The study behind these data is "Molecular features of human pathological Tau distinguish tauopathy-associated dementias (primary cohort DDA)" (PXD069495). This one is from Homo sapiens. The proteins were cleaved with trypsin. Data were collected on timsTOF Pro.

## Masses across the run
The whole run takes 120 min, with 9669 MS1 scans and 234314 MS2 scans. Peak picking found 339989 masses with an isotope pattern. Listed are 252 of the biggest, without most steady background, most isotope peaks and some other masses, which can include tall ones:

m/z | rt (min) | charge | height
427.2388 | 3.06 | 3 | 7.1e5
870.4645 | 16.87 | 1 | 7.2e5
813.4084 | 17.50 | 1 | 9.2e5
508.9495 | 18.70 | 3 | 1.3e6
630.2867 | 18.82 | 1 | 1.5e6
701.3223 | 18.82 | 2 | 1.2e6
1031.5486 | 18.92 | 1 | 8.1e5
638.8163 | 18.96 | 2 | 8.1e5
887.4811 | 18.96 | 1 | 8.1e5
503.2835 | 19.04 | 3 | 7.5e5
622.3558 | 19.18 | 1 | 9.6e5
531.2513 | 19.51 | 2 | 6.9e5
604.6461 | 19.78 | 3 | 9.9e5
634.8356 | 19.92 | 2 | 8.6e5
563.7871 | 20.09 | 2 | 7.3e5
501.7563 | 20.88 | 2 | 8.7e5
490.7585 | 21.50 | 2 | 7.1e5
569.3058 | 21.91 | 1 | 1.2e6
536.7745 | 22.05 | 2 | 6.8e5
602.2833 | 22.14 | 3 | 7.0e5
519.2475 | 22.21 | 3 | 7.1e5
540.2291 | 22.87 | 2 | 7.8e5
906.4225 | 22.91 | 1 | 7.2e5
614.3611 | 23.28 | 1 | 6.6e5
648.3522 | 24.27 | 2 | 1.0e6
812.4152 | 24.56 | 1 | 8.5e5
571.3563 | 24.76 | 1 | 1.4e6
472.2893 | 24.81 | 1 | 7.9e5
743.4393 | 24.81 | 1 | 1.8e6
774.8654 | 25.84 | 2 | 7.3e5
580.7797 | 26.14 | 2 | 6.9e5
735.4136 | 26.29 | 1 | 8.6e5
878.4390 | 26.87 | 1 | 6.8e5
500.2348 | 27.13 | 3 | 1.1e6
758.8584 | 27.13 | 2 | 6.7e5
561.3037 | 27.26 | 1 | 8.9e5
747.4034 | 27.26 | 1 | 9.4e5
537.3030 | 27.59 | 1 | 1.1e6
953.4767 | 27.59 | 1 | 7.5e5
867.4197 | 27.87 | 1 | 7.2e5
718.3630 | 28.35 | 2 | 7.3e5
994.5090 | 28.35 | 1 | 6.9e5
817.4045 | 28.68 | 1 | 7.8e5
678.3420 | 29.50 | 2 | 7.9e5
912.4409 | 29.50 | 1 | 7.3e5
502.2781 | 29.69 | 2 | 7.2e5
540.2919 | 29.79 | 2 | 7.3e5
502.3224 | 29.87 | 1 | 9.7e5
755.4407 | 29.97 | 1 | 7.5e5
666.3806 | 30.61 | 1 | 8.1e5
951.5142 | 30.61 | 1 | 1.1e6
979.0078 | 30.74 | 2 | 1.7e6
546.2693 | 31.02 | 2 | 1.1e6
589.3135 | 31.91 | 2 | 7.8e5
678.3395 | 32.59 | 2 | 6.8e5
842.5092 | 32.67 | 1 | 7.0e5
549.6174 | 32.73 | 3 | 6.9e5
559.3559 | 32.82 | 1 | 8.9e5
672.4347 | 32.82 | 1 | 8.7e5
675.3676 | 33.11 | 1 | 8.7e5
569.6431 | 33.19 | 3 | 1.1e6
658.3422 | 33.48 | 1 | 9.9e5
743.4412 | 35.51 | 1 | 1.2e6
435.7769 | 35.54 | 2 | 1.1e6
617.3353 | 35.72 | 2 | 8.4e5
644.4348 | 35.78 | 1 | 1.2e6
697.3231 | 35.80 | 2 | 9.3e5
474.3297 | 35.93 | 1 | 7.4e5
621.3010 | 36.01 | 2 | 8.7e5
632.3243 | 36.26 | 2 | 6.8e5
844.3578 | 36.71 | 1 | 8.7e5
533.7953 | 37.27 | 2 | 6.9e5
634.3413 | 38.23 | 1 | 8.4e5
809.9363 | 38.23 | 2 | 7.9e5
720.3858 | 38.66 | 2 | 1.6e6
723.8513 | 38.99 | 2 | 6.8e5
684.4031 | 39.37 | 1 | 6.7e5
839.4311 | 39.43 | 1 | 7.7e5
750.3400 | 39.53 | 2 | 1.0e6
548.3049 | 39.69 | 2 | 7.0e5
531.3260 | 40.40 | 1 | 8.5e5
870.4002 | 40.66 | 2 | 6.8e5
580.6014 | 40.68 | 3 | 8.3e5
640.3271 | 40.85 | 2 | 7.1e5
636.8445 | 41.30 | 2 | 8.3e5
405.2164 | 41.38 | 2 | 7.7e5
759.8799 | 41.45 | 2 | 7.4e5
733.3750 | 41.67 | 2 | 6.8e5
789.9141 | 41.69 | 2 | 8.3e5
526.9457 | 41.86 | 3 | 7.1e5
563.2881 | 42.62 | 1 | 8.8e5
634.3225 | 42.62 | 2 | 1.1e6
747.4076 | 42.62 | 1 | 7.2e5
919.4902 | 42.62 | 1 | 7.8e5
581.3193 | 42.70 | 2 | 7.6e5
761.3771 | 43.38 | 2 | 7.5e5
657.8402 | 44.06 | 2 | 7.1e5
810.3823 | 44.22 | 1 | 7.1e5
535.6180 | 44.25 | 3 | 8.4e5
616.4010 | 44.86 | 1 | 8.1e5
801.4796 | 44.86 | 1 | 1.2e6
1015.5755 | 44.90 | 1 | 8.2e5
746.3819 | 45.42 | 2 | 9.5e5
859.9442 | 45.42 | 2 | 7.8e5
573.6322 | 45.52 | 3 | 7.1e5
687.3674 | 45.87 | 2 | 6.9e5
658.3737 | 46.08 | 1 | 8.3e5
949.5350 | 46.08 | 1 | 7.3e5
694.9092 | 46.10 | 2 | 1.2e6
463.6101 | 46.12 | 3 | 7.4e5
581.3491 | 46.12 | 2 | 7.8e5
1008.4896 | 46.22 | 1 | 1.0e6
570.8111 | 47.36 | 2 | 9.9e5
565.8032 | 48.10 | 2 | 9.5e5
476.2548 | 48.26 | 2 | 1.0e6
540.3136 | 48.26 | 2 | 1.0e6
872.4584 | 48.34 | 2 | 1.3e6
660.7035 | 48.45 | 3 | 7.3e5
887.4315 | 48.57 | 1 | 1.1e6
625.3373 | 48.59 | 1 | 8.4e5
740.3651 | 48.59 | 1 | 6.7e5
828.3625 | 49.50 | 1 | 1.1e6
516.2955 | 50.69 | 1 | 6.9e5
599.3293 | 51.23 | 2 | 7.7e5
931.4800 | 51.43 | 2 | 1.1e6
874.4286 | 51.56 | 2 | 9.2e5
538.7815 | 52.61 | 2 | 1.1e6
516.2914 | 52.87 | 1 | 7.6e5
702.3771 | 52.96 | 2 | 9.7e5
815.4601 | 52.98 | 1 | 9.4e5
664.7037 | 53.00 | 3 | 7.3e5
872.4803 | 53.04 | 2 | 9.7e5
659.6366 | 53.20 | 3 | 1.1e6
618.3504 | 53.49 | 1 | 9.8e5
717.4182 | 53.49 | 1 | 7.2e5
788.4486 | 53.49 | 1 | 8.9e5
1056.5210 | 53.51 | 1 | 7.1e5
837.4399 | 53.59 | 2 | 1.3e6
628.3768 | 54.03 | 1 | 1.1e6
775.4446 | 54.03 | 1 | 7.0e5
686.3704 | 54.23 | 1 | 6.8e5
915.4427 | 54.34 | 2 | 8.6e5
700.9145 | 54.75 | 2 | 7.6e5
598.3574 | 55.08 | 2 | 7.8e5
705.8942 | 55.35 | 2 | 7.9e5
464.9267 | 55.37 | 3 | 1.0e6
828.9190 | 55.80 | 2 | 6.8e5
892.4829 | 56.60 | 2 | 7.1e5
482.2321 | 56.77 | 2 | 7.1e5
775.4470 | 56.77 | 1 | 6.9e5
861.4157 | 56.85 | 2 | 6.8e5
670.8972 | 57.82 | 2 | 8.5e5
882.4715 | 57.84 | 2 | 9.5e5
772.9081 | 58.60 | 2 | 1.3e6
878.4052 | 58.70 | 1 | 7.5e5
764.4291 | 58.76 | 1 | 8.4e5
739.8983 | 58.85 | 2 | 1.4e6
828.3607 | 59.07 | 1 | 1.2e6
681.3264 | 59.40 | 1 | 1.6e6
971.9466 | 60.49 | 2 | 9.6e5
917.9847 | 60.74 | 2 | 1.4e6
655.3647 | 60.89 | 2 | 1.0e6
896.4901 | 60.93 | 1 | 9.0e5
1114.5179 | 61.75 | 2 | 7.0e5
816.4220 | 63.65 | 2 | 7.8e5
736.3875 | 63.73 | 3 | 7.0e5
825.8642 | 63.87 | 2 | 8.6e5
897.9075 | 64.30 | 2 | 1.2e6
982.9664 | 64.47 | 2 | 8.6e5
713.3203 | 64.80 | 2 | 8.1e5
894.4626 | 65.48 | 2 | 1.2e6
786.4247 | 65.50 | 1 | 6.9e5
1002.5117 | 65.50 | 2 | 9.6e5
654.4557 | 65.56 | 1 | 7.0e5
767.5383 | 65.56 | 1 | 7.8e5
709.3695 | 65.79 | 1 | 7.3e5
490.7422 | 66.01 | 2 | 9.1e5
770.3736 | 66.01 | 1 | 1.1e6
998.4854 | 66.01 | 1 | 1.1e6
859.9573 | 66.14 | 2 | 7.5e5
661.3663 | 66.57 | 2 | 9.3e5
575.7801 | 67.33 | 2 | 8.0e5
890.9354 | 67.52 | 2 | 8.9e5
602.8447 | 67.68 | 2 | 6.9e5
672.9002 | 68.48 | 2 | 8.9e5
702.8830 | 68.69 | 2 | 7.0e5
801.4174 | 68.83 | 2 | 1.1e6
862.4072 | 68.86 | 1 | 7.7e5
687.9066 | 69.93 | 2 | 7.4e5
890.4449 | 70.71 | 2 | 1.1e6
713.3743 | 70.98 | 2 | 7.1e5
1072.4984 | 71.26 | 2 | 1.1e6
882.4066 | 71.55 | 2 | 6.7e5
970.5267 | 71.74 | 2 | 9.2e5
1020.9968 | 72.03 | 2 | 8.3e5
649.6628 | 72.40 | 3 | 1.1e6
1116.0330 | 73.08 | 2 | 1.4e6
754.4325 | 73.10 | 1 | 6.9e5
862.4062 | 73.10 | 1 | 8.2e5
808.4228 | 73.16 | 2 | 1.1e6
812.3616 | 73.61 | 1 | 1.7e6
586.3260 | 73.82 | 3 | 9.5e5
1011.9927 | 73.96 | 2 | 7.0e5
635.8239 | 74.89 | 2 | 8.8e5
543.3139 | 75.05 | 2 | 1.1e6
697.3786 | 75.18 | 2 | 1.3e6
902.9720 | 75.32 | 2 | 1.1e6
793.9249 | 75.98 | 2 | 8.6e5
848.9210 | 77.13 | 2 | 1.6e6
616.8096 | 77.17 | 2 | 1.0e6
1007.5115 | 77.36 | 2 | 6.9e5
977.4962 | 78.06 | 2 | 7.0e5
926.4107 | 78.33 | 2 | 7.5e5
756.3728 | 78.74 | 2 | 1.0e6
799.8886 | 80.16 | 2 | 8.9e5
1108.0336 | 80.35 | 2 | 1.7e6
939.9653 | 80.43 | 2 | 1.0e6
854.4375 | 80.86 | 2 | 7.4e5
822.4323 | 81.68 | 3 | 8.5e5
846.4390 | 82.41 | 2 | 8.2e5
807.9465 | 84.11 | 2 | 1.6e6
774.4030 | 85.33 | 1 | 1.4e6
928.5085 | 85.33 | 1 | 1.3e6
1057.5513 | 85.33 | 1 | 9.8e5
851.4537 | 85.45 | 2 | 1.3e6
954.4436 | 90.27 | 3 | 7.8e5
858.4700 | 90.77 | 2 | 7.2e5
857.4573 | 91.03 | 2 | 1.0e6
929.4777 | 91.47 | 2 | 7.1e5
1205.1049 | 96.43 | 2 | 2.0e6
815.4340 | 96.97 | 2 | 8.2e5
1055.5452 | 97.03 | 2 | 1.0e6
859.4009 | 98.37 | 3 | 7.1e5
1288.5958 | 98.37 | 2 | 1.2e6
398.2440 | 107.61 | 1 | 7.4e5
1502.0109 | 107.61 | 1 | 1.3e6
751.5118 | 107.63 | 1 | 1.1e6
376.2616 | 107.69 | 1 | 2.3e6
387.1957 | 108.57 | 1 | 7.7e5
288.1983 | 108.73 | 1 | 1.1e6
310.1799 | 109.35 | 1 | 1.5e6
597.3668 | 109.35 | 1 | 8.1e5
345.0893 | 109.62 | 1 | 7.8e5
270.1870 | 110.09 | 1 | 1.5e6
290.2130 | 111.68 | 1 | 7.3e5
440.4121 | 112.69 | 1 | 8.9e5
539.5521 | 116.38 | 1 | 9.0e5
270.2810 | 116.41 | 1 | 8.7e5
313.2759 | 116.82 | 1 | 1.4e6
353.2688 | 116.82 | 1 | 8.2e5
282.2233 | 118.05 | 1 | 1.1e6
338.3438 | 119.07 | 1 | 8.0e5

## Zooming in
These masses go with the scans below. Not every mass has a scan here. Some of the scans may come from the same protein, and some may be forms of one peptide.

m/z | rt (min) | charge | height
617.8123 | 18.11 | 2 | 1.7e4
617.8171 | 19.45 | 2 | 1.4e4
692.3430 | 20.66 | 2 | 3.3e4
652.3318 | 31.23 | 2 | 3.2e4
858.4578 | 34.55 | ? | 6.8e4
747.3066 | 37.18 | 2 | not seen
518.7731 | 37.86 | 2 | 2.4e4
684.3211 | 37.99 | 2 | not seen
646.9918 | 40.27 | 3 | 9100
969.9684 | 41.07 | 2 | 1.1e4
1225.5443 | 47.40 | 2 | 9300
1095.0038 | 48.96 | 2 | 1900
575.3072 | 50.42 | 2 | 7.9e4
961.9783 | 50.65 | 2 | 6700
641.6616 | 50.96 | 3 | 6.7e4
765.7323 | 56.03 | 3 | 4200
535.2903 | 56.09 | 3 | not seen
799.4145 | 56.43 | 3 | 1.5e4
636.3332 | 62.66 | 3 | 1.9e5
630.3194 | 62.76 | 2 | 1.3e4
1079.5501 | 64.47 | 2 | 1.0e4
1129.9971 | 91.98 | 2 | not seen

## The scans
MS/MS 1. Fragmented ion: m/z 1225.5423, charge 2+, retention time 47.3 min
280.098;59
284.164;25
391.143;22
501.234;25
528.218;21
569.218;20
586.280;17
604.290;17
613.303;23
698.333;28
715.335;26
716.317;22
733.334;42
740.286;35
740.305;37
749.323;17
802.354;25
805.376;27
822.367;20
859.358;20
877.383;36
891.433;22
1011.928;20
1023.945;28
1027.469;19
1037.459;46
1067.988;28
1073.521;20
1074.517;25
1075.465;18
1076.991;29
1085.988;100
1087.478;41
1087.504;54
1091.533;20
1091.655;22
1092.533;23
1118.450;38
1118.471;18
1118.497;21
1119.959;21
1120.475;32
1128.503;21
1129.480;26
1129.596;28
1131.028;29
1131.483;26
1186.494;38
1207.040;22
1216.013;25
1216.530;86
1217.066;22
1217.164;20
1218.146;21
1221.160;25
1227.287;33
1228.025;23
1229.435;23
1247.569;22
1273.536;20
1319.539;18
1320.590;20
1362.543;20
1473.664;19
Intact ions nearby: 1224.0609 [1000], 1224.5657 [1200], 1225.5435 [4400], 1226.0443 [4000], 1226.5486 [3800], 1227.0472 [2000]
Top candidate: TLSQSSESGTLSSGPPGHTMEVSC(+71.04)
Match confidence: very likely
Other candidates: none
Peak labels:
280.098 → y2 +SC(+71.04)
740.286 → y6
1128.503 → y10
1118.471 → y22^2
604.290 → b6
733.334 → b7 +E
877.383 → b9 +SG
1091.533 → b11 +TL
1085.988 → b22^2
859.358 → y7-18
284.164 → b3-18
586.280 → b6-18
715.335 → b7-18
716.317 → b7-17
802.354 → b8-18
1073.521 → b11-18
1247.569 → b13-18
1027.469 → b21-18^2
1076.991 → b22-18^2
1216.530 → precursor-18^2
391.143 → internal-SSES
1074.517 → b11-18 13C
1092.533 → b11 13C

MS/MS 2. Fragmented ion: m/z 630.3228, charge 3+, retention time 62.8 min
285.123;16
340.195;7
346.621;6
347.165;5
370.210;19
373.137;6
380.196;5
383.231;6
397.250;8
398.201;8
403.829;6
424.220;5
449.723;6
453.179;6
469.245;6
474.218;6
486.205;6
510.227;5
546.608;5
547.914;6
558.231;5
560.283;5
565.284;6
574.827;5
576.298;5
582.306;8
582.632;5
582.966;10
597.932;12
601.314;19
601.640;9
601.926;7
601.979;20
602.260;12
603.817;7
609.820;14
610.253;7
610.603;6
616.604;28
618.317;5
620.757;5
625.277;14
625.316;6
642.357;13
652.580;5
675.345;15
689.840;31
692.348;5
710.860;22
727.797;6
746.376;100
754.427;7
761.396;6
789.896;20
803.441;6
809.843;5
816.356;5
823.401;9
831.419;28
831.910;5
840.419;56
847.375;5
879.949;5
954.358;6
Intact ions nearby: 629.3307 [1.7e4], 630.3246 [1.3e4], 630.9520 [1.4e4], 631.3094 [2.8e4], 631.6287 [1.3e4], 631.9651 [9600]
Top candidate: SGT(-18.01)GIAAMSVMRPEQIMK
Match confidence: long shot
Other candidates: S(-18.01)GTGIAAMSVMRPEQIMK (long shot)
Positional isomers that this scan does not fully resolve.
Peak labels, taking the likeliest candidate:
609.820 → y10^2
675.345 → y11^2 +M
710.860 → y12^2 +A
746.376 → y13^2 +A
831.419 → y15^2 +GI
582.306 → y16^3 +T(-18.01)
285.123 → b4
398.201 → b5 +I
469.245 → b6 +A
601.314 → y10-17^2
380.196 → b5-18
370.210 → a5

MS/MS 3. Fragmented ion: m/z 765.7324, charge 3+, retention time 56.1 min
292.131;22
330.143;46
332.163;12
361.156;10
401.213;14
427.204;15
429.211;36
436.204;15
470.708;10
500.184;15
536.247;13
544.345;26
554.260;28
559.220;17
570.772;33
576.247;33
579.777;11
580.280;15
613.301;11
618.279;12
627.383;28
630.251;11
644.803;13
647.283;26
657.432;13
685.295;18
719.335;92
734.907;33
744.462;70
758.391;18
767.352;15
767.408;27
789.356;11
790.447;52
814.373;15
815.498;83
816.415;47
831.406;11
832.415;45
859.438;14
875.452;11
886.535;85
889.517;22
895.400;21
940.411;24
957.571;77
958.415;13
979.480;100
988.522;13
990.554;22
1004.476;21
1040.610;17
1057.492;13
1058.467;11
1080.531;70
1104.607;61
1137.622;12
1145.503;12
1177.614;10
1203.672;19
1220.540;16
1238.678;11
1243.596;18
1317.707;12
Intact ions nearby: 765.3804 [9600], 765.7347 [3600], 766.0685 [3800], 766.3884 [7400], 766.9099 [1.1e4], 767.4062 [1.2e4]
Top candidate: HSVETPYGSVTFTVYGTPKPK
Match confidence: near certain
Other candidates: none
Peak labels:
627.383 → y6
790.447 → y7 +Y
889.517 → y8 +V
990.554 → y9 +T
1137.622 → y10 +F
1238.678 → y11 +T
554.260 → b5
814.373 → b7 +PY
436.204 → b8^2 +G
958.415 → b9 +S
1057.492 → b10 +V
579.777 → b11^2 +T
536.247 → b5-18
427.204 → b8-18^2
940.411 → b9-18
470.708 → b9-18^2
570.772 → b11-18^2

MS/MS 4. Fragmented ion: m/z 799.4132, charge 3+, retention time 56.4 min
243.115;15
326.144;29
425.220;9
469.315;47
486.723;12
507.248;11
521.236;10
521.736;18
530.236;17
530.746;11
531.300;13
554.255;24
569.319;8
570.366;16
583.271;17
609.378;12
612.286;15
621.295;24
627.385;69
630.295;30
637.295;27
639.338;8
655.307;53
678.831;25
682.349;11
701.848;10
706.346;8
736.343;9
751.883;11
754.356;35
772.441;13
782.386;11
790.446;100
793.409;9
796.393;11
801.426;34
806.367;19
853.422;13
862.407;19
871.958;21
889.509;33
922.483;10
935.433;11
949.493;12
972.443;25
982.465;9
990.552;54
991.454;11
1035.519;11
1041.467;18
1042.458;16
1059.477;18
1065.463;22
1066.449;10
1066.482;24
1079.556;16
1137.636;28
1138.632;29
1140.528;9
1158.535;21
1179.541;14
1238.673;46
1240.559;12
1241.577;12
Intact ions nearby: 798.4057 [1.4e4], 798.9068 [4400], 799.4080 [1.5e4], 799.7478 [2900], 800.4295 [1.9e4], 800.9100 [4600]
Relative to scan 3, the neutral mass is about 101.04 Da heavier. The peaks in common include that scan's y6, y7, y8, y9, y10 and y11. Shifted by that mass, divided by the ion's charge: scan 3's b5 to 655.307 (b6 here), b8^2 to 486.723 (b9^2 here), b9 to 1059.477 (b10 here), b10 to 1158.535 (b11 here), b11^2 to 630.295 (b12^2 here).
Top candidate: THSVETPYGSVTFTVYGTPKPK
Match confidence: near certain
Other candidates: none
Peak labels:
469.315 → y4
570.366 → y5 +T
627.385 → y6 +G
790.446 → y7 +Y
889.509 → y8 +V
990.552 → y9 +T
1137.636 → y10 +F
569.319 → y10^2
1238.673 → y11 +T
1079.556 → y20^2
326.144 → b3 +THS
425.220 → b4 +V
554.255 → b5 +E
655.307 → b6 +T
972.443 → b9 +PYG
486.723 → b9^2
1059.477 → b10 +S
530.236 → b10^2
1158.535 → b11 +V
630.295 → b12^2 +T
754.356 → b14^2 +FT
609.378 → y6-18
772.441 → y7-18
637.295 → b6-18
1041.467 → b10-18
521.236 → b10-18^2
1140.528 → b11-18
1241.577 → b12-18
621.295 → b12-18^2
793.409 → precursor-18^3
1138.632 → y10 13C

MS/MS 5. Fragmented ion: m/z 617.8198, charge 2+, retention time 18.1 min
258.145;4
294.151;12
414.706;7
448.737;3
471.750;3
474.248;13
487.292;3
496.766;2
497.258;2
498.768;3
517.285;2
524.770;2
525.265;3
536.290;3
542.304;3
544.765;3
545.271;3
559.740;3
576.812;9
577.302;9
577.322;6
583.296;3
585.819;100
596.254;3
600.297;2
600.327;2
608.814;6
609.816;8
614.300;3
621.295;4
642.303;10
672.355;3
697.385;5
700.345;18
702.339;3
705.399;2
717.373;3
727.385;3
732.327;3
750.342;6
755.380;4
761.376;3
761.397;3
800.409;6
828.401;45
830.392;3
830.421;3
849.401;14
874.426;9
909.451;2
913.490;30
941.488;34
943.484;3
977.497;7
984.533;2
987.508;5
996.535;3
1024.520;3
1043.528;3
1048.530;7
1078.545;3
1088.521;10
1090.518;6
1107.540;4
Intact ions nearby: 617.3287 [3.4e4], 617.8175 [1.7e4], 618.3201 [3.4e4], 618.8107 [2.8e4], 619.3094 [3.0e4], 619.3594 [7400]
Top candidate: SVMRPEQIM(+15.99)K
Match confidence: near certain
Other candidates: none
Peak labels:
294.151 → y2 +M(+15.99)K
761.376 → y6
1048.530 → y8 +MR
524.770 → y8^2
474.248 → b4
700.345 → b6 +PE
828.401 → b7 +Q
414.706 → b7^2
941.488 → b8 +I
1088.521 → b9 +M(+15.99)
544.765 → b9^2
697.385 → y6-64
984.533 → y8-64
1024.520 → b9-64
672.355 → a6
800.409 → a7
913.490 → a8
585.819 → precursor-64^2
608.814 → precursor-18^2
545.271 → b9^2 13C

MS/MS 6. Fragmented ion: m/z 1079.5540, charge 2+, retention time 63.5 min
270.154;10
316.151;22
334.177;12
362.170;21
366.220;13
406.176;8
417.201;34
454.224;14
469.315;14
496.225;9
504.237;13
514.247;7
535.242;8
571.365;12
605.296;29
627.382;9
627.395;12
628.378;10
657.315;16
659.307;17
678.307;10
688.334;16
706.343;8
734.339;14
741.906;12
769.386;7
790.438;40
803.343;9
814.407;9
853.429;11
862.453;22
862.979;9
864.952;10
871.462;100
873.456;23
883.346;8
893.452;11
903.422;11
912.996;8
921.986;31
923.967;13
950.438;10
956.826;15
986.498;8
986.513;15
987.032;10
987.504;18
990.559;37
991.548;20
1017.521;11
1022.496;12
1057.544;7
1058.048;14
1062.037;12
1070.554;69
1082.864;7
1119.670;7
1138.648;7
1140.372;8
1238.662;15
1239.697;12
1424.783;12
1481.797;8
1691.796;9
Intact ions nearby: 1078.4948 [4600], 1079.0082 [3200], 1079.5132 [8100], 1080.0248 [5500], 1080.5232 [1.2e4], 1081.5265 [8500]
Relative to scan 3, the neutral mass is about 137.08 Da lighter. Recurring here: that scan's y6, y7, y9 and y11.
Top candidate: SVETPYGSVTFTVYGTPKPK
Match confidence: near certain
Other candidates: none
Peak labels:
469.315 → y4
627.382 → y6 +GT
790.438 → y7 +Y
990.559 → y9 +TV
1238.662 → y11 +TF
1424.783 → y13 +SV
1481.797 → y14 +G
871.462 → y16^2 +PY
921.986 → y17^2 +T
986.513 → y18^2 +E
316.151 → b3 +SVE
417.201 → b4 +T
514.247 → b5 +P
734.339 → b7 +YG
814.407 → y15-17^2
862.453 → y16-18^2
912.996 → y17-18^2
659.307 → b6-18
803.343 → b8-18
706.343 → a7
1070.554 → precursor-18^2
362.170 → internal-TPY
605.296 → internal-PYGSVT

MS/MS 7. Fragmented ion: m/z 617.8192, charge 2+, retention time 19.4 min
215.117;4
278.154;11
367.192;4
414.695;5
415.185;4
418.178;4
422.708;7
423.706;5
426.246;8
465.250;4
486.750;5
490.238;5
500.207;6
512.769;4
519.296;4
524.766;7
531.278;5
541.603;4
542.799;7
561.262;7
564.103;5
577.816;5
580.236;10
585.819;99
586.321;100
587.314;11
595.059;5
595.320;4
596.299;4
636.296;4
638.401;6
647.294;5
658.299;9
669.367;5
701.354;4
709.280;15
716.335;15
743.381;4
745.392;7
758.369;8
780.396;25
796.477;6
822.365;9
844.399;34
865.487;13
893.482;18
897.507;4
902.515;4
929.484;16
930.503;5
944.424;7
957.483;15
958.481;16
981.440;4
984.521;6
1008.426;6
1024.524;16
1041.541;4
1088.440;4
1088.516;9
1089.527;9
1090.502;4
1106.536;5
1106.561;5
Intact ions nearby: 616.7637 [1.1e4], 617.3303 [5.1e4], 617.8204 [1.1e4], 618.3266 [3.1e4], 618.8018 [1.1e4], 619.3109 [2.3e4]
Top candidate: SVM(+15.99)RPEQIMK
Match confidence: near certain
Other candidates: none
Peak labels:
278.154 → y2 +MK
519.296 → y4 +QI
745.392 → y6 +PE
524.766 → y8^2 +M(+15.99)R
490.238 → b4
716.335 → b6 +PE
844.399 → b7 +Q
422.708 → b7^2
957.483 → b8 +I
1088.516 → b9 +M
426.246 → b4-64
780.396 → b7-64
893.482 → b8-64
1024.524 → b9-64
929.484 → a8
585.819 → precursor-64^2
586.321 → precursor-64^2 13C
958.481 → b8 13C
1089.527 → b9 13C

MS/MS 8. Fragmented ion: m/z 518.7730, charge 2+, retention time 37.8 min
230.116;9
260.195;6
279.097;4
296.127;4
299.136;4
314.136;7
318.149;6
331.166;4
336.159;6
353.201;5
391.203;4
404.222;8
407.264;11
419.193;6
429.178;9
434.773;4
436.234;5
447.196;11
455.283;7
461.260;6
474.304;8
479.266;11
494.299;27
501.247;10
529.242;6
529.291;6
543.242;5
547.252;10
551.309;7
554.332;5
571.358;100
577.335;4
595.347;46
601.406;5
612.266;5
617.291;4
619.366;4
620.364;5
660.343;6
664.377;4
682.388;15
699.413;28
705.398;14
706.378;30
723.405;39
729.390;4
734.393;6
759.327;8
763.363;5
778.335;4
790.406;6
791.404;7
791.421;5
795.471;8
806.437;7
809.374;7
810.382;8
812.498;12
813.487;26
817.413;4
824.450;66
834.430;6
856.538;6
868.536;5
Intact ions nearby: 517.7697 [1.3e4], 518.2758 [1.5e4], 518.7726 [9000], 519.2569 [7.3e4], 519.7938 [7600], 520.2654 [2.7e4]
Top candidate: DPTQTSFLK
Match confidence: near certain
Other candidates: none
Peak labels:
260.195 → y2 +LK
407.264 → y3 +F
494.299 → y4 +S
595.347 → y5 +T
723.405 → y6 +Q
824.450 → y7 +T
461.260 → y8^2 +P
314.136 → b3 +DPT
543.242 → b5 +QT
577.335 → y5-18
705.398 → y6-18
706.378 → y6-17
353.201 → y6-18^2
806.437 → y7-18
404.222 → y7-17^2
296.127 → b3-18
612.266 → b6-18
759.327 → b7-18
230.116 → internal-TQ
336.159 → internal-TSF

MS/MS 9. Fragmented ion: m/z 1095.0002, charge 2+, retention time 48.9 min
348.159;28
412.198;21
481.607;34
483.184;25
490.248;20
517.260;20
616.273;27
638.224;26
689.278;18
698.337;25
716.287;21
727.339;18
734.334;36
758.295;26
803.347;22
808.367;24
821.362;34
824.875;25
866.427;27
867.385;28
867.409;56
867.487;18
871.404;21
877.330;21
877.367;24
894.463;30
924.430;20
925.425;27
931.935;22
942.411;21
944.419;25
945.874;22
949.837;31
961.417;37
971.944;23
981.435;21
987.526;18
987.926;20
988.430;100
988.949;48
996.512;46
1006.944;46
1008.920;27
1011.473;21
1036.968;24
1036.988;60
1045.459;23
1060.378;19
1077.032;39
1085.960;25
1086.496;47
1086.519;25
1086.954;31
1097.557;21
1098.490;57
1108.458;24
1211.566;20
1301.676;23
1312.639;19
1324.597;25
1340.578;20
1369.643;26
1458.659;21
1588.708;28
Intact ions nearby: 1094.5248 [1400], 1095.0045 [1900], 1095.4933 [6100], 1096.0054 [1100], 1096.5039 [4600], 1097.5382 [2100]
Top candidate: TLSQSSESGTLSSGPPGHTMEV
Match confidence: near certain
Other candidates: none
Peak labels:
616.273 → y5
867.409 → y8 +PPG
924.430 → y9 +G
1011.473 → y10 +S
1098.490 → y11 +S
1211.566 → y12 +L
1312.639 → y13 +T
1369.643 → y14 +G
944.419 → y19^2
987.926 → y20^2 +S
517.260 → b5
971.944 → b20^2
871.404 → y18-18^2
803.347 → b8-17
961.417 → b10-17
1086.496 → precursor-17^2

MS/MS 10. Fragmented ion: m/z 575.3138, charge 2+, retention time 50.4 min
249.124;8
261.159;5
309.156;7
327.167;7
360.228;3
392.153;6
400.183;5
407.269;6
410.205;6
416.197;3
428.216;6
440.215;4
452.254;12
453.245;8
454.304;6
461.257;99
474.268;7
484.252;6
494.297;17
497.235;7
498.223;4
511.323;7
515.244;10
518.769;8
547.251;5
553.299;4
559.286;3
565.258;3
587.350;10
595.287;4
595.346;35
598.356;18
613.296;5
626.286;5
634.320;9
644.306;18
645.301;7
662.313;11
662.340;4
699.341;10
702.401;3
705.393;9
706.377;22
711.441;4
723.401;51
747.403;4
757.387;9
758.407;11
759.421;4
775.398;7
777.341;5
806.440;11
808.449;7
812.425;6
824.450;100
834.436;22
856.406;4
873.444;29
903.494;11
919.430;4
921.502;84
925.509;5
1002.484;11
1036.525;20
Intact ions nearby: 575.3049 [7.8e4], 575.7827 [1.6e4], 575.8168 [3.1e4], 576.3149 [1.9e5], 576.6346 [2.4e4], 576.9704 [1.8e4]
Compared with scan 8, this peptide measures about 113.08 Da heavier. The peaks in common include that scan's y3, y4, y5, y6, y7 and y8^2.
Top candidate: LDPTQTSFLK
Match confidence: near certain
Other candidates: none
Peak labels:
407.269 → y3 +FLK
494.297 → y4 +S
595.346 → y5 +T
723.401 → y6 +Q
824.450 → y7 +T
921.502 → y8 +P
461.257 → y8^2
1036.525 → y9 +D
518.769 → y9^2
705.393 → y6-18
706.377 → y6-17
806.440 → y7-18
903.494 → y8-18
452.254 → y8-18^2
261.159 → internal-FL
309.156 → internal-PTQ-18
327.167 → internal-PTQ
428.216 → internal-PTQT
515.244 → internal-PTQTS
662.313 → internal-PTQTSF
Probably co-isolated: ELAAC(+71.04)QLLISQHEAK/3 at m/z 575.64, with y4 484.252, y6 699.341, y7 812.425, y8 925.509

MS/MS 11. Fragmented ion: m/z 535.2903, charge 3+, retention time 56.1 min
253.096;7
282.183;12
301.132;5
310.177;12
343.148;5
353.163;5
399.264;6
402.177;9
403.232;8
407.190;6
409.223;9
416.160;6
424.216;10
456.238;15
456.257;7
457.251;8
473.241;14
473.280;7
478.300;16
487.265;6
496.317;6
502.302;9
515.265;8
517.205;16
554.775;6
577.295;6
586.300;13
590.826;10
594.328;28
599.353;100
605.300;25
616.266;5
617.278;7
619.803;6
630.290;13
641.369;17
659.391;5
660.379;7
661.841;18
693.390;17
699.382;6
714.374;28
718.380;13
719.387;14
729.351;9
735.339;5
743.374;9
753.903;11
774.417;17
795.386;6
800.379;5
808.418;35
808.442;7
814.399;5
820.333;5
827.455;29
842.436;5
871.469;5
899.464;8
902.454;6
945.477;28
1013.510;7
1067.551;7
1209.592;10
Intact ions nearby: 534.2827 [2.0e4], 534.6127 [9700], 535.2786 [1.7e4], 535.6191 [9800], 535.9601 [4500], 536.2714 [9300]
Top candidate: PAILTYHDVGLNYK
Match confidence: near certain
Other candidates: none
Peak labels:
310.177 → y2 +YK
424.216 → y3 +N
594.328 → y5 +GL
693.390 → y6 +V
808.418 → y7 +D
945.477 → y8 +H
473.241 → y8^2
554.775 → y9^2 +Y
1209.592 → y10 +T
605.300 → y10^2
661.841 → y11^2 +L
718.380 → y12^2 +I
753.903 → y13^2 +A
282.183 → b3 +PAI
496.317 → b5 +LT
456.238 → b8^2 +YHD
1067.551 → b10 +VG
590.826 → b11^2 +L
407.190 → y3-17
577.295 → y5-17
478.300 → b5-18
641.369 → b6-18
253.096 → internal-HD
301.132 → internal-YH
402.177 → internal-TYH
515.265 → internal-LTYH
517.205 → internal-TYHD

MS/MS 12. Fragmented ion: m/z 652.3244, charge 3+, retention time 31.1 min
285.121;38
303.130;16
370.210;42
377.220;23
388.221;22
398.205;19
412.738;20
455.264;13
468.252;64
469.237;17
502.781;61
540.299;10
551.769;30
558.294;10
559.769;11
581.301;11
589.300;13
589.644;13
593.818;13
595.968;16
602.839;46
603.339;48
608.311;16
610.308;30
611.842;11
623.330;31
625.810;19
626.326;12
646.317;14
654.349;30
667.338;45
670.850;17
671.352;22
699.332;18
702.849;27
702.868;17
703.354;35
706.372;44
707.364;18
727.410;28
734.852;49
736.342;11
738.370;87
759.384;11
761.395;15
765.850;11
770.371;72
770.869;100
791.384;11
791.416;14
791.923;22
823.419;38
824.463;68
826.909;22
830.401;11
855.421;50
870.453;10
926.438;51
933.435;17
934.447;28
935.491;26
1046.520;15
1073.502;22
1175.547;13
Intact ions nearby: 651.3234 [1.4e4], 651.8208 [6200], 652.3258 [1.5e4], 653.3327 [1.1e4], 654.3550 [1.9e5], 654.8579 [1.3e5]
Top candidate: SGTGIAAM(+15.99)SVM(+31.99)RPEQIMK
Match confidence: long shot
Other candidates: SGTGIAAM(+31.99)SVMRPEQIM(+15.99)K (long shot); SGTGIAAMSVM(+31.99)RPEQIM(+15.99)K (long shot)
Positional isomers that this scan does not fully resolve.
Peak labels, taking the likeliest candidate:
625.810 → y10^2
699.332 → y11^2 +M(+15.99)
734.852 → y12^2 +A
770.371 → y13^2 +A
826.909 → y14^2 +I
855.421 → y15^2 +G
934.447 → y17^2 +GT
303.130 → b4
558.294 → b7 +IAA
1046.520 → y8-18
667.338 → y11-64^2
702.849 → y12-64^2
738.370 → y13-64^2
823.419 → y15-64^2
285.121 → b4-18
398.205 → b5-18
469.237 → b6-18
830.401 → b16-18^2
646.317 → precursor-18^3
703.354 → y12-64^2 13C
770.869 → y13^2 13C

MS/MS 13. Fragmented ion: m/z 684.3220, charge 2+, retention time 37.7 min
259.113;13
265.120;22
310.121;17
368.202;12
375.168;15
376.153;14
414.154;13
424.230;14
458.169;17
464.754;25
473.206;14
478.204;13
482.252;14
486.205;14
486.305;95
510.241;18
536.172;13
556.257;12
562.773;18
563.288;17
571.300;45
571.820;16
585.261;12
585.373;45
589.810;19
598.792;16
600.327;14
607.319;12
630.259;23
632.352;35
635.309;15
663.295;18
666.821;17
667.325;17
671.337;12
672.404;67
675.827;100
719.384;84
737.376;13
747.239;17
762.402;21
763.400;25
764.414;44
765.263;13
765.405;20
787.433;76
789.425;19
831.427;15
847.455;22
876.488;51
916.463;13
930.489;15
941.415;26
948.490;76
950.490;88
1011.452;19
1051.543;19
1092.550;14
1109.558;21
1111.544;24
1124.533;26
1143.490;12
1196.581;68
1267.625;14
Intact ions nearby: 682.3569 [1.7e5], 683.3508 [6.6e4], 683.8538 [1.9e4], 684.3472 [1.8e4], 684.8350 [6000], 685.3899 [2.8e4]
Top candidate: ENC(+71.04)YDSVPITR
Match confidence: near certain
Other candidates: none
Peak labels:
486.305 → y4
585.373 → y5 +V
672.404 → y6 +S
787.433 → y7 +D
950.490 → y8 +Y
1124.533 → y9 +C(+71.04)
562.773 → y9^2
765.263 → b6-18

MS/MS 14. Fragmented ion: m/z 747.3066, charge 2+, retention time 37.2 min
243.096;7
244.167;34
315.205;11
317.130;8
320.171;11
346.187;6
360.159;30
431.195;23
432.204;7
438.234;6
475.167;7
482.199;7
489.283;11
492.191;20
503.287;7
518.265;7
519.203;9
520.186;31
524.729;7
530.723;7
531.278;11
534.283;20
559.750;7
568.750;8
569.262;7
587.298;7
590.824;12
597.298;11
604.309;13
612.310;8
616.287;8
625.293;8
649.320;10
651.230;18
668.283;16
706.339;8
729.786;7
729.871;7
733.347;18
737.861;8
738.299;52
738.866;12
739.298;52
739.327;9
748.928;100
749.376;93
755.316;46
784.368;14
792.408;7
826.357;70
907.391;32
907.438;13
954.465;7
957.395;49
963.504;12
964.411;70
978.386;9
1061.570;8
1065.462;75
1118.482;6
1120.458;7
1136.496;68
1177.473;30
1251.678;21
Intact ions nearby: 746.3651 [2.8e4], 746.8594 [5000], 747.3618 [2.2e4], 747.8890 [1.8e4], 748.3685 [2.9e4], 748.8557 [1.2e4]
Top candidate: QGMGYMASSC(+71.04)MTR
Match confidence: near certain
Other candidates: none
Peak labels:
668.283 → y5
755.316 → y6 +S
826.357 → y7 +A
957.395 → y8 +M
1120.458 → y9 +Y
1177.473 → y10 +G
317.130 → b3 +QGM
739.298 → b7
519.203 → b5-18
520.186 → b5-17
651.230 → b6-17
738.299 → precursor-18^2

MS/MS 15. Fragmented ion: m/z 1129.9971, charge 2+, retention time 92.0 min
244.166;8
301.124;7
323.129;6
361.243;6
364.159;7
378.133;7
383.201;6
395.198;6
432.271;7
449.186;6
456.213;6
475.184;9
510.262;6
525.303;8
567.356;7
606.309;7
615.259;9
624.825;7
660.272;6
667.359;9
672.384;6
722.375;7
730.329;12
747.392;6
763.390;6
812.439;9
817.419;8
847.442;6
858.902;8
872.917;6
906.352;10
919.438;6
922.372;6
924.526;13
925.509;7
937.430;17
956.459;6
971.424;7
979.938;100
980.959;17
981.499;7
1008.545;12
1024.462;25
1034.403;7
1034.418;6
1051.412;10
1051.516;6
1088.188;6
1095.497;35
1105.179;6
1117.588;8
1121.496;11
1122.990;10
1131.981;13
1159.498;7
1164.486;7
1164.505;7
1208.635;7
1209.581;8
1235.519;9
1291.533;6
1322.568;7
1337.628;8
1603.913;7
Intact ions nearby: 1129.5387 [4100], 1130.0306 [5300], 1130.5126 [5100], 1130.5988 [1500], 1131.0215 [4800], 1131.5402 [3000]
Top candidate: WNPFDDFEIASC(+71.04)SEDATIK
Match confidence: near certain
Other candidates: none
Peak labels:
361.243 → y3 +TIK
763.390 → y7
937.430 → y8 +C(+71.04)
1024.462 → y9 +S
1095.497 → y10 +A
1337.628 → y12 +EI
979.938 → y17^2
301.124 → b2 +WN
660.272 → b5 +PFD
922.372 → b7 +DF
1051.412 → b8 +E
1164.505 → b9 +I
1322.568 → b11 +AS
971.424 → y17-17^2
1121.496 → precursor-17^2
475.184 → internal-PFDD

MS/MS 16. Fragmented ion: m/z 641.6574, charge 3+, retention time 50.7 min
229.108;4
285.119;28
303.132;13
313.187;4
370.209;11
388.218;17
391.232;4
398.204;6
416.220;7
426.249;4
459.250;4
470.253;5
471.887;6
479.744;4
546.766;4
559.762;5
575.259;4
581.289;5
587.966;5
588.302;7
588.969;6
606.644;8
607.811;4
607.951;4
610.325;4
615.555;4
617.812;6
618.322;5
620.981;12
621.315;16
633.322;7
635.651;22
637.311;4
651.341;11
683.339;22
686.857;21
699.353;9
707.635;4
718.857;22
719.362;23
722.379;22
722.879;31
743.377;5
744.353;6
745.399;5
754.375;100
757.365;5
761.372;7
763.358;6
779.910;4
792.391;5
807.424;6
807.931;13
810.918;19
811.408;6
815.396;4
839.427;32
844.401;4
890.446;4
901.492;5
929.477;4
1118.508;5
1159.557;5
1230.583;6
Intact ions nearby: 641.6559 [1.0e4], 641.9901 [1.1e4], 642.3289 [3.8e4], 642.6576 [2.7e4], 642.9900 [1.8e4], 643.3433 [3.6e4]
Top candidate: SGTGIAAMSVM(+15.99)RPEQIMK
Match confidence: likely
Other candidates: SGTGIAAM(+15.99)SVMRPEQIMK (long shot)
Positional isomers that this scan does not fully resolve.
Peak labels, taking the likeliest candidate:
391.232 → y3 +IMK
745.399 → y6 +PEQ
901.492 → y7 +R
617.812 → y10^2 +SVM(+15.99)
683.339 → y11^2 +M
718.857 → y12^2 +A
754.375 → y13^2 +A
810.918 → y14^2 +I
839.427 → y15^2 +G
303.132 → b4
416.220 → b5 +I
651.341 → y11-64^2
686.857 → y12-64^2
722.379 → y13-64^2
807.424 → y15-64^2
285.119 → b4-18
398.204 → b5-18
388.218 → a5
635.651 → precursor-18^3
313.187 → internal-GIAA
719.362 → y12^2 13C
722.879 → y13-64^2 13C

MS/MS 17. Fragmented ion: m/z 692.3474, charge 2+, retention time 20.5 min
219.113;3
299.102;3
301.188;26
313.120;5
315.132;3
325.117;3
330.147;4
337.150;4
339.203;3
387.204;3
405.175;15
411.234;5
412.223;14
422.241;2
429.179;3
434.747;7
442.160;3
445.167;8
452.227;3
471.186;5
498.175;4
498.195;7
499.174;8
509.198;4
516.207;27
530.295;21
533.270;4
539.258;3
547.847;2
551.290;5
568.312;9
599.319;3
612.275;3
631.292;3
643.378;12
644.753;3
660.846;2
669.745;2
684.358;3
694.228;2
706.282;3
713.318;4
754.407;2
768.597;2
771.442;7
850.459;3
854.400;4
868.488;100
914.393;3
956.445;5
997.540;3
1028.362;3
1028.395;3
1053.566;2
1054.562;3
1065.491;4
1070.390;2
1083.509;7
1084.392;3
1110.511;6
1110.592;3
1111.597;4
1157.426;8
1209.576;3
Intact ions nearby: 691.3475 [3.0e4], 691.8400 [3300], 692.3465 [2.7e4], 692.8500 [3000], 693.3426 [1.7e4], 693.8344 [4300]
Top candidate: ADSGGQPQLTQPGK
Match confidence: near certain
Other candidates: none
Peak labels:
301.188 → y3 +PGK
530.295 → y5 +TQ
643.378 → y6 +L
771.442 → y7 +Q
868.488 → y8 +P
434.747 → y8^2
1053.566 → y10 +GQ
1110.592 → y11 +G
599.319 → y12^2 +S
516.207 → b6
854.400 → b9 +PQL
1083.509 → b11 +TQ
411.234 → y4-18
412.223 → y4-17
754.407 → y7-17
313.120 → b4-18
498.195 → b6-18
499.174 → b6-17
1065.491 → b11-18
339.203 → internal-PQL
568.312 → internal-PQLTQ

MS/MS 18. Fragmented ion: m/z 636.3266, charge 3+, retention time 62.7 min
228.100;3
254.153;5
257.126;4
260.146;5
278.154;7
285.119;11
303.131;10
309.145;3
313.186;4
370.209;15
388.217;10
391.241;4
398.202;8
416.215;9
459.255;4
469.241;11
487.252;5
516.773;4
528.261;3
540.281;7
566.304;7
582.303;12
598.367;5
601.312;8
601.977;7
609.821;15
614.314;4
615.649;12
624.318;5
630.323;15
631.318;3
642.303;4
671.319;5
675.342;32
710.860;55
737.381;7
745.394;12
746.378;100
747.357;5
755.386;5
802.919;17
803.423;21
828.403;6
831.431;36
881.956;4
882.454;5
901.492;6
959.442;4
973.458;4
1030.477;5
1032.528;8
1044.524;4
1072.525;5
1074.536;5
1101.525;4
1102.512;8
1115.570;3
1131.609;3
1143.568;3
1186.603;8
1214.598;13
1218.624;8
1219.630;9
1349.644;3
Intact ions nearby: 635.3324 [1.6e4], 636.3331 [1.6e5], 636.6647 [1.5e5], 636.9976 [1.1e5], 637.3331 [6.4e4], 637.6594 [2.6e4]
Top candidate: SGTGIAAMSVMRPEQIMK
Match confidence: near certain
Other candidates: none
Peak labels:
278.154 → y2 +MK
391.241 → y3 +I
745.394 → y6 +PEQ
901.492 → y7 +R
1032.528 → y8 +M
516.773 → y8^2
1131.609 → y9 +V
566.304 → y9^2
1218.624 → y10 +S
609.821 → y10^2
675.342 → y11^2 +M
710.860 → y12^2 +A
746.378 → y13^2 +A
802.919 → y14^2 +I
831.431 → y15^2 +G
881.956 → y16^2 +T
303.131 → b4
416.215 → b5 +I
487.252 → b6 +A
630.323 → b13^2
631.318 → y5-17
601.312 → y10-17^2
737.381 → y13-18^2
228.100 → b3-18
285.119 → b4-18
398.202 → b5-18
469.241 → b6-18
540.281 → b7-18
671.319 → b8-18
388.217 → a5
459.255 → a6
313.186 → internal-GIAA
803.423 → y14^2 13C
882.454 → y16^2 13C
1219.630 → y10 13C

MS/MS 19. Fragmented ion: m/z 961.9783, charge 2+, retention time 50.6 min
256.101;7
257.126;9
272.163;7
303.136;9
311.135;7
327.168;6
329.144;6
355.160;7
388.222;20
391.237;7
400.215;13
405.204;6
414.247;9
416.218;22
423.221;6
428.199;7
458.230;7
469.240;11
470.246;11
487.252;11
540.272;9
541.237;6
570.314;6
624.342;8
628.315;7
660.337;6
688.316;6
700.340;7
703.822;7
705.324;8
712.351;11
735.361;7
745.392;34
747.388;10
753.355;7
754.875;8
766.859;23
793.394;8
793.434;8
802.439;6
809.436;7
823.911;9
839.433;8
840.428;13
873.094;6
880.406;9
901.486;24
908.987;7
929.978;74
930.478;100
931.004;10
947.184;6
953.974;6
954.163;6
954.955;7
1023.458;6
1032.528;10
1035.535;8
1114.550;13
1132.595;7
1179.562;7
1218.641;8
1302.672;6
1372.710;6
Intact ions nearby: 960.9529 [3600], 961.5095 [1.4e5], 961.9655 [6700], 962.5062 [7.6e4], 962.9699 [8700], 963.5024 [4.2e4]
Against scan 18, the neutral mass is about 15.98 Da heavier. Shared peaks include scan 18's b4, b5, b6, y3, y6, y7, y8 and y10. Moved by the same mass, divided by the ion's charge: scan 18's y15^2 to 839.433.
Top candidate: SGTGIAAM(+15.99)SVMRPEQIMK
Match confidence: near certain
Other candidates: none
Peak labels:
391.237 → y3 +IMK
745.392 → y6 +PEQ
901.486 → y7 +R
1032.528 → y8 +M
1218.641 → y10 +SV
839.433 → y15^2
303.136 → b4
416.218 → b5 +I
487.252 → b6 +A
705.324 → b8 +AM(+15.99)
766.859 → b15^2
1372.710 → y12-64
469.240 → b6-18
540.272 → b7-18
880.406 → b17-17^2
388.222 → a5
929.978 → precursor-64^2
272.163 → internal-TGI
355.160 → internal-PEQ
930.478 → precursor-64^2 13C

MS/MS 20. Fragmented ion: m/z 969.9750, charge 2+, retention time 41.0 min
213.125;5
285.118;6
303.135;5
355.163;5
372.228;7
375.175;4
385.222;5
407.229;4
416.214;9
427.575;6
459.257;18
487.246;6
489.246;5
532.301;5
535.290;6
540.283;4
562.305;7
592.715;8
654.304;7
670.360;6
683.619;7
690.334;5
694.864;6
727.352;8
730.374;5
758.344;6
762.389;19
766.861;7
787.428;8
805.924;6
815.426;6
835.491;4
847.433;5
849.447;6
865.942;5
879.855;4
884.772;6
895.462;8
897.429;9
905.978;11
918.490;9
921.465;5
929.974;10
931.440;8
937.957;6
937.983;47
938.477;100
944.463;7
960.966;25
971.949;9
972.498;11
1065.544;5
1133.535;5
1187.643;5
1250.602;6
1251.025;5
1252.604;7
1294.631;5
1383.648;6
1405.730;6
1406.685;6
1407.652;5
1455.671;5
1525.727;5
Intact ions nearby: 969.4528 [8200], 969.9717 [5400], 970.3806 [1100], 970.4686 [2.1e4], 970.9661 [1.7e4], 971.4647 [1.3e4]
Against scan 19, the neutral mass is about 15.99 Da heavier. Recurring here: that scan's b4, b5, b6 and b15^2. Shifted by that mass, divided by the ion's charge: scan 19's y3 to 407.229, y15^2 to 847.433.
Top candidate: SGTGIAAMSVM(+15.99)RPEQIM(+15.99)K
Match confidence: very likely
Other candidates: SGTGIAAM(+15.99)SVMRPEQIM(+15.99)K (long shot)
Positional isomers that this scan does not fully resolve.
Peak labels, taking the likeliest candidate:
407.229 → y3 +IM(+15.99)K
535.290 → y4 +Q
1250.602 → y10
847.433 → y15^2
303.135 → b4
416.214 → b5 +I
487.246 → b6 +A
766.861 → b15^2
815.426 → y15-64^2
285.118 → b4-18
540.283 → b7-18
758.344 → b9-18
459.257 → a6
960.966 → precursor-18^2

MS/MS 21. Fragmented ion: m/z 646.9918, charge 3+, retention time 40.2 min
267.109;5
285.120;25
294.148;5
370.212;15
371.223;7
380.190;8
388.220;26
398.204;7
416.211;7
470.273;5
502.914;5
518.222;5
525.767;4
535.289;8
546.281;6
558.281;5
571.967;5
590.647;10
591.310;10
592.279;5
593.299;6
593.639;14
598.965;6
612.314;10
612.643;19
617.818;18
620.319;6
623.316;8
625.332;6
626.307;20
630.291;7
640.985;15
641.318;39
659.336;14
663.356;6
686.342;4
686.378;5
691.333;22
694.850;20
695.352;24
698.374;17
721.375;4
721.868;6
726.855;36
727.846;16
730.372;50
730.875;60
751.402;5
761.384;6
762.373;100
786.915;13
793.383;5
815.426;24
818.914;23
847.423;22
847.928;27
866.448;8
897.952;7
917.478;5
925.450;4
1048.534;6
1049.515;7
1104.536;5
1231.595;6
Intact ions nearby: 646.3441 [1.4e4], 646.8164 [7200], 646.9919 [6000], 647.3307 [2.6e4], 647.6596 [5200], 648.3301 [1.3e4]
Same neutral mass as scan 20, at another charge. A modification may sit on another residue here, which would move the fragments between the two sites. Recurring here: that scan's b5, y4 and y15^2.
Top candidate: SGTGIAAM(+15.99)SVMRPEQIM(+15.99)K
Match confidence: near certain
Other candidates: none
Peak labels:
294.148 → y2 +M(+15.99)K
535.289 → y4 +QI
761.384 → y6 +PE
917.478 → y7 +R
1048.534 → y8 +M
617.818 → y10^2 +SV
691.333 → y11^2 +M(+15.99)
726.855 → y12^2 +A
762.373 → y13^2 +A
818.914 → y14^2 +I
847.423 → y15^2 +G
897.952 → y16^2 +T
598.965 → y16^3
416.211 → b5
558.281 → b7 +AA
659.336 → y11-64^2
694.850 → y12-64^2
730.372 → y13-64^2
786.915 → y14-64^2
815.426 → y15-64^2
285.120 → b4-18
398.204 → b5-18
388.220 → a5
640.985 → precursor-18^3
641.318 → precursor-17^3
695.352 → y12-64^2 13C
730.875 → y13-64^2 13C
847.928 → y15^2 13C

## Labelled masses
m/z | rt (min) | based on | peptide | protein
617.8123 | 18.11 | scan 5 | SVMRPEQIM(+15.99)K | ATP6V0C
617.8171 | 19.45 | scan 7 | SVM(+15.99)RPEQIMK | ATP6V0C
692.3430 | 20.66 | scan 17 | ADSGGQPQLTQPGK | NDRG2
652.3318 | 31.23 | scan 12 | SGTGIAAM(+15.99)SVM(+31.99)RPEQIMK (only a guess) | ATP6V0C, if the peptide is right
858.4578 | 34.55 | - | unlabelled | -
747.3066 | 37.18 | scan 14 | QGMGYMASSC(+71.04)MTR | NDRG2
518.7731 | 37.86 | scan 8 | DPTQTSFLK | NDRG2
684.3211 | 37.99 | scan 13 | ENC(+71.04)YDSVPITR | CORO2A
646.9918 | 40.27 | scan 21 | SGTGIAAM(+15.99)SVMRPEQIM(+15.99)K | ATP6V0C
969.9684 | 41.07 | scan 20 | SGTGIAAMSVM(+15.99)RPEQIM(+15.99)K (site uncertain) | ATP6V0C
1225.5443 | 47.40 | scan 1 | TLSQSSESGTLSSGPPGHTMEVSC(+71.04) | NDRG2
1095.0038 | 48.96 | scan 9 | TLSQSSESGTLSSGPPGHTMEV | NDRG2
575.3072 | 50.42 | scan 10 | LDPTQTSFLK | NDRG2
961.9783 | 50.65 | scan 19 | SGTGIAAM(+15.99)SVMRPEQIMK | ATP6V0C
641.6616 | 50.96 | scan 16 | SGTGIAAMSVM(+15.99)RPEQIMK (site uncertain) | ATP6V0C
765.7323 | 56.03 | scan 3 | HSVETPYGSVTFTVYGTPKPK | NDRG2
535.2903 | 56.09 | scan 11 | PAILTYHDVGLNYK | NDRG2
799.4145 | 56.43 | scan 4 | THSVETPYGSVTFTVYGTPKPK | NDRG2
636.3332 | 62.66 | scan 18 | SGTGIAAMSVMRPEQIMK | ATP6V0C
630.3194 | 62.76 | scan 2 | SGT(-18.01)GIAAMSVMRPEQIMK (only a guess) | ATP6V0C, if the peptide is right
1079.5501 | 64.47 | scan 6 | SVETPYGSVTFTVYGTPKPK | NDRG2
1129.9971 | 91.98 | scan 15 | WNPFDDFEIASC(+71.04)SEDATIK | CORO2A

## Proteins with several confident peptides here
- Scans 1, 3, 4, 6, 8, 9, 10, 11, 14 and 17: 10 peptides of Protein NDRG2 (NDRG2, Q9UN36). These scans cover residues 40-61, 63-76, 278-287, 289-302, 312-324 and 348-371 of its 371 residues.
- Scans 5, 7, 16, 18, 19, 20 and 21: 2 peptides of V-type proton ATPase 16 kDa proteolipid subunit c (ATP6V0C, P27449). These scans cover residues 37-54 of its 155 residues. Scans 2 and 12 may belong here too.
- Scans 13 and 15: 2 peptides of Coronin-2A (CORO2A, Q92828). These scans cover residues 23-33 and 90-108 of its 525 residues.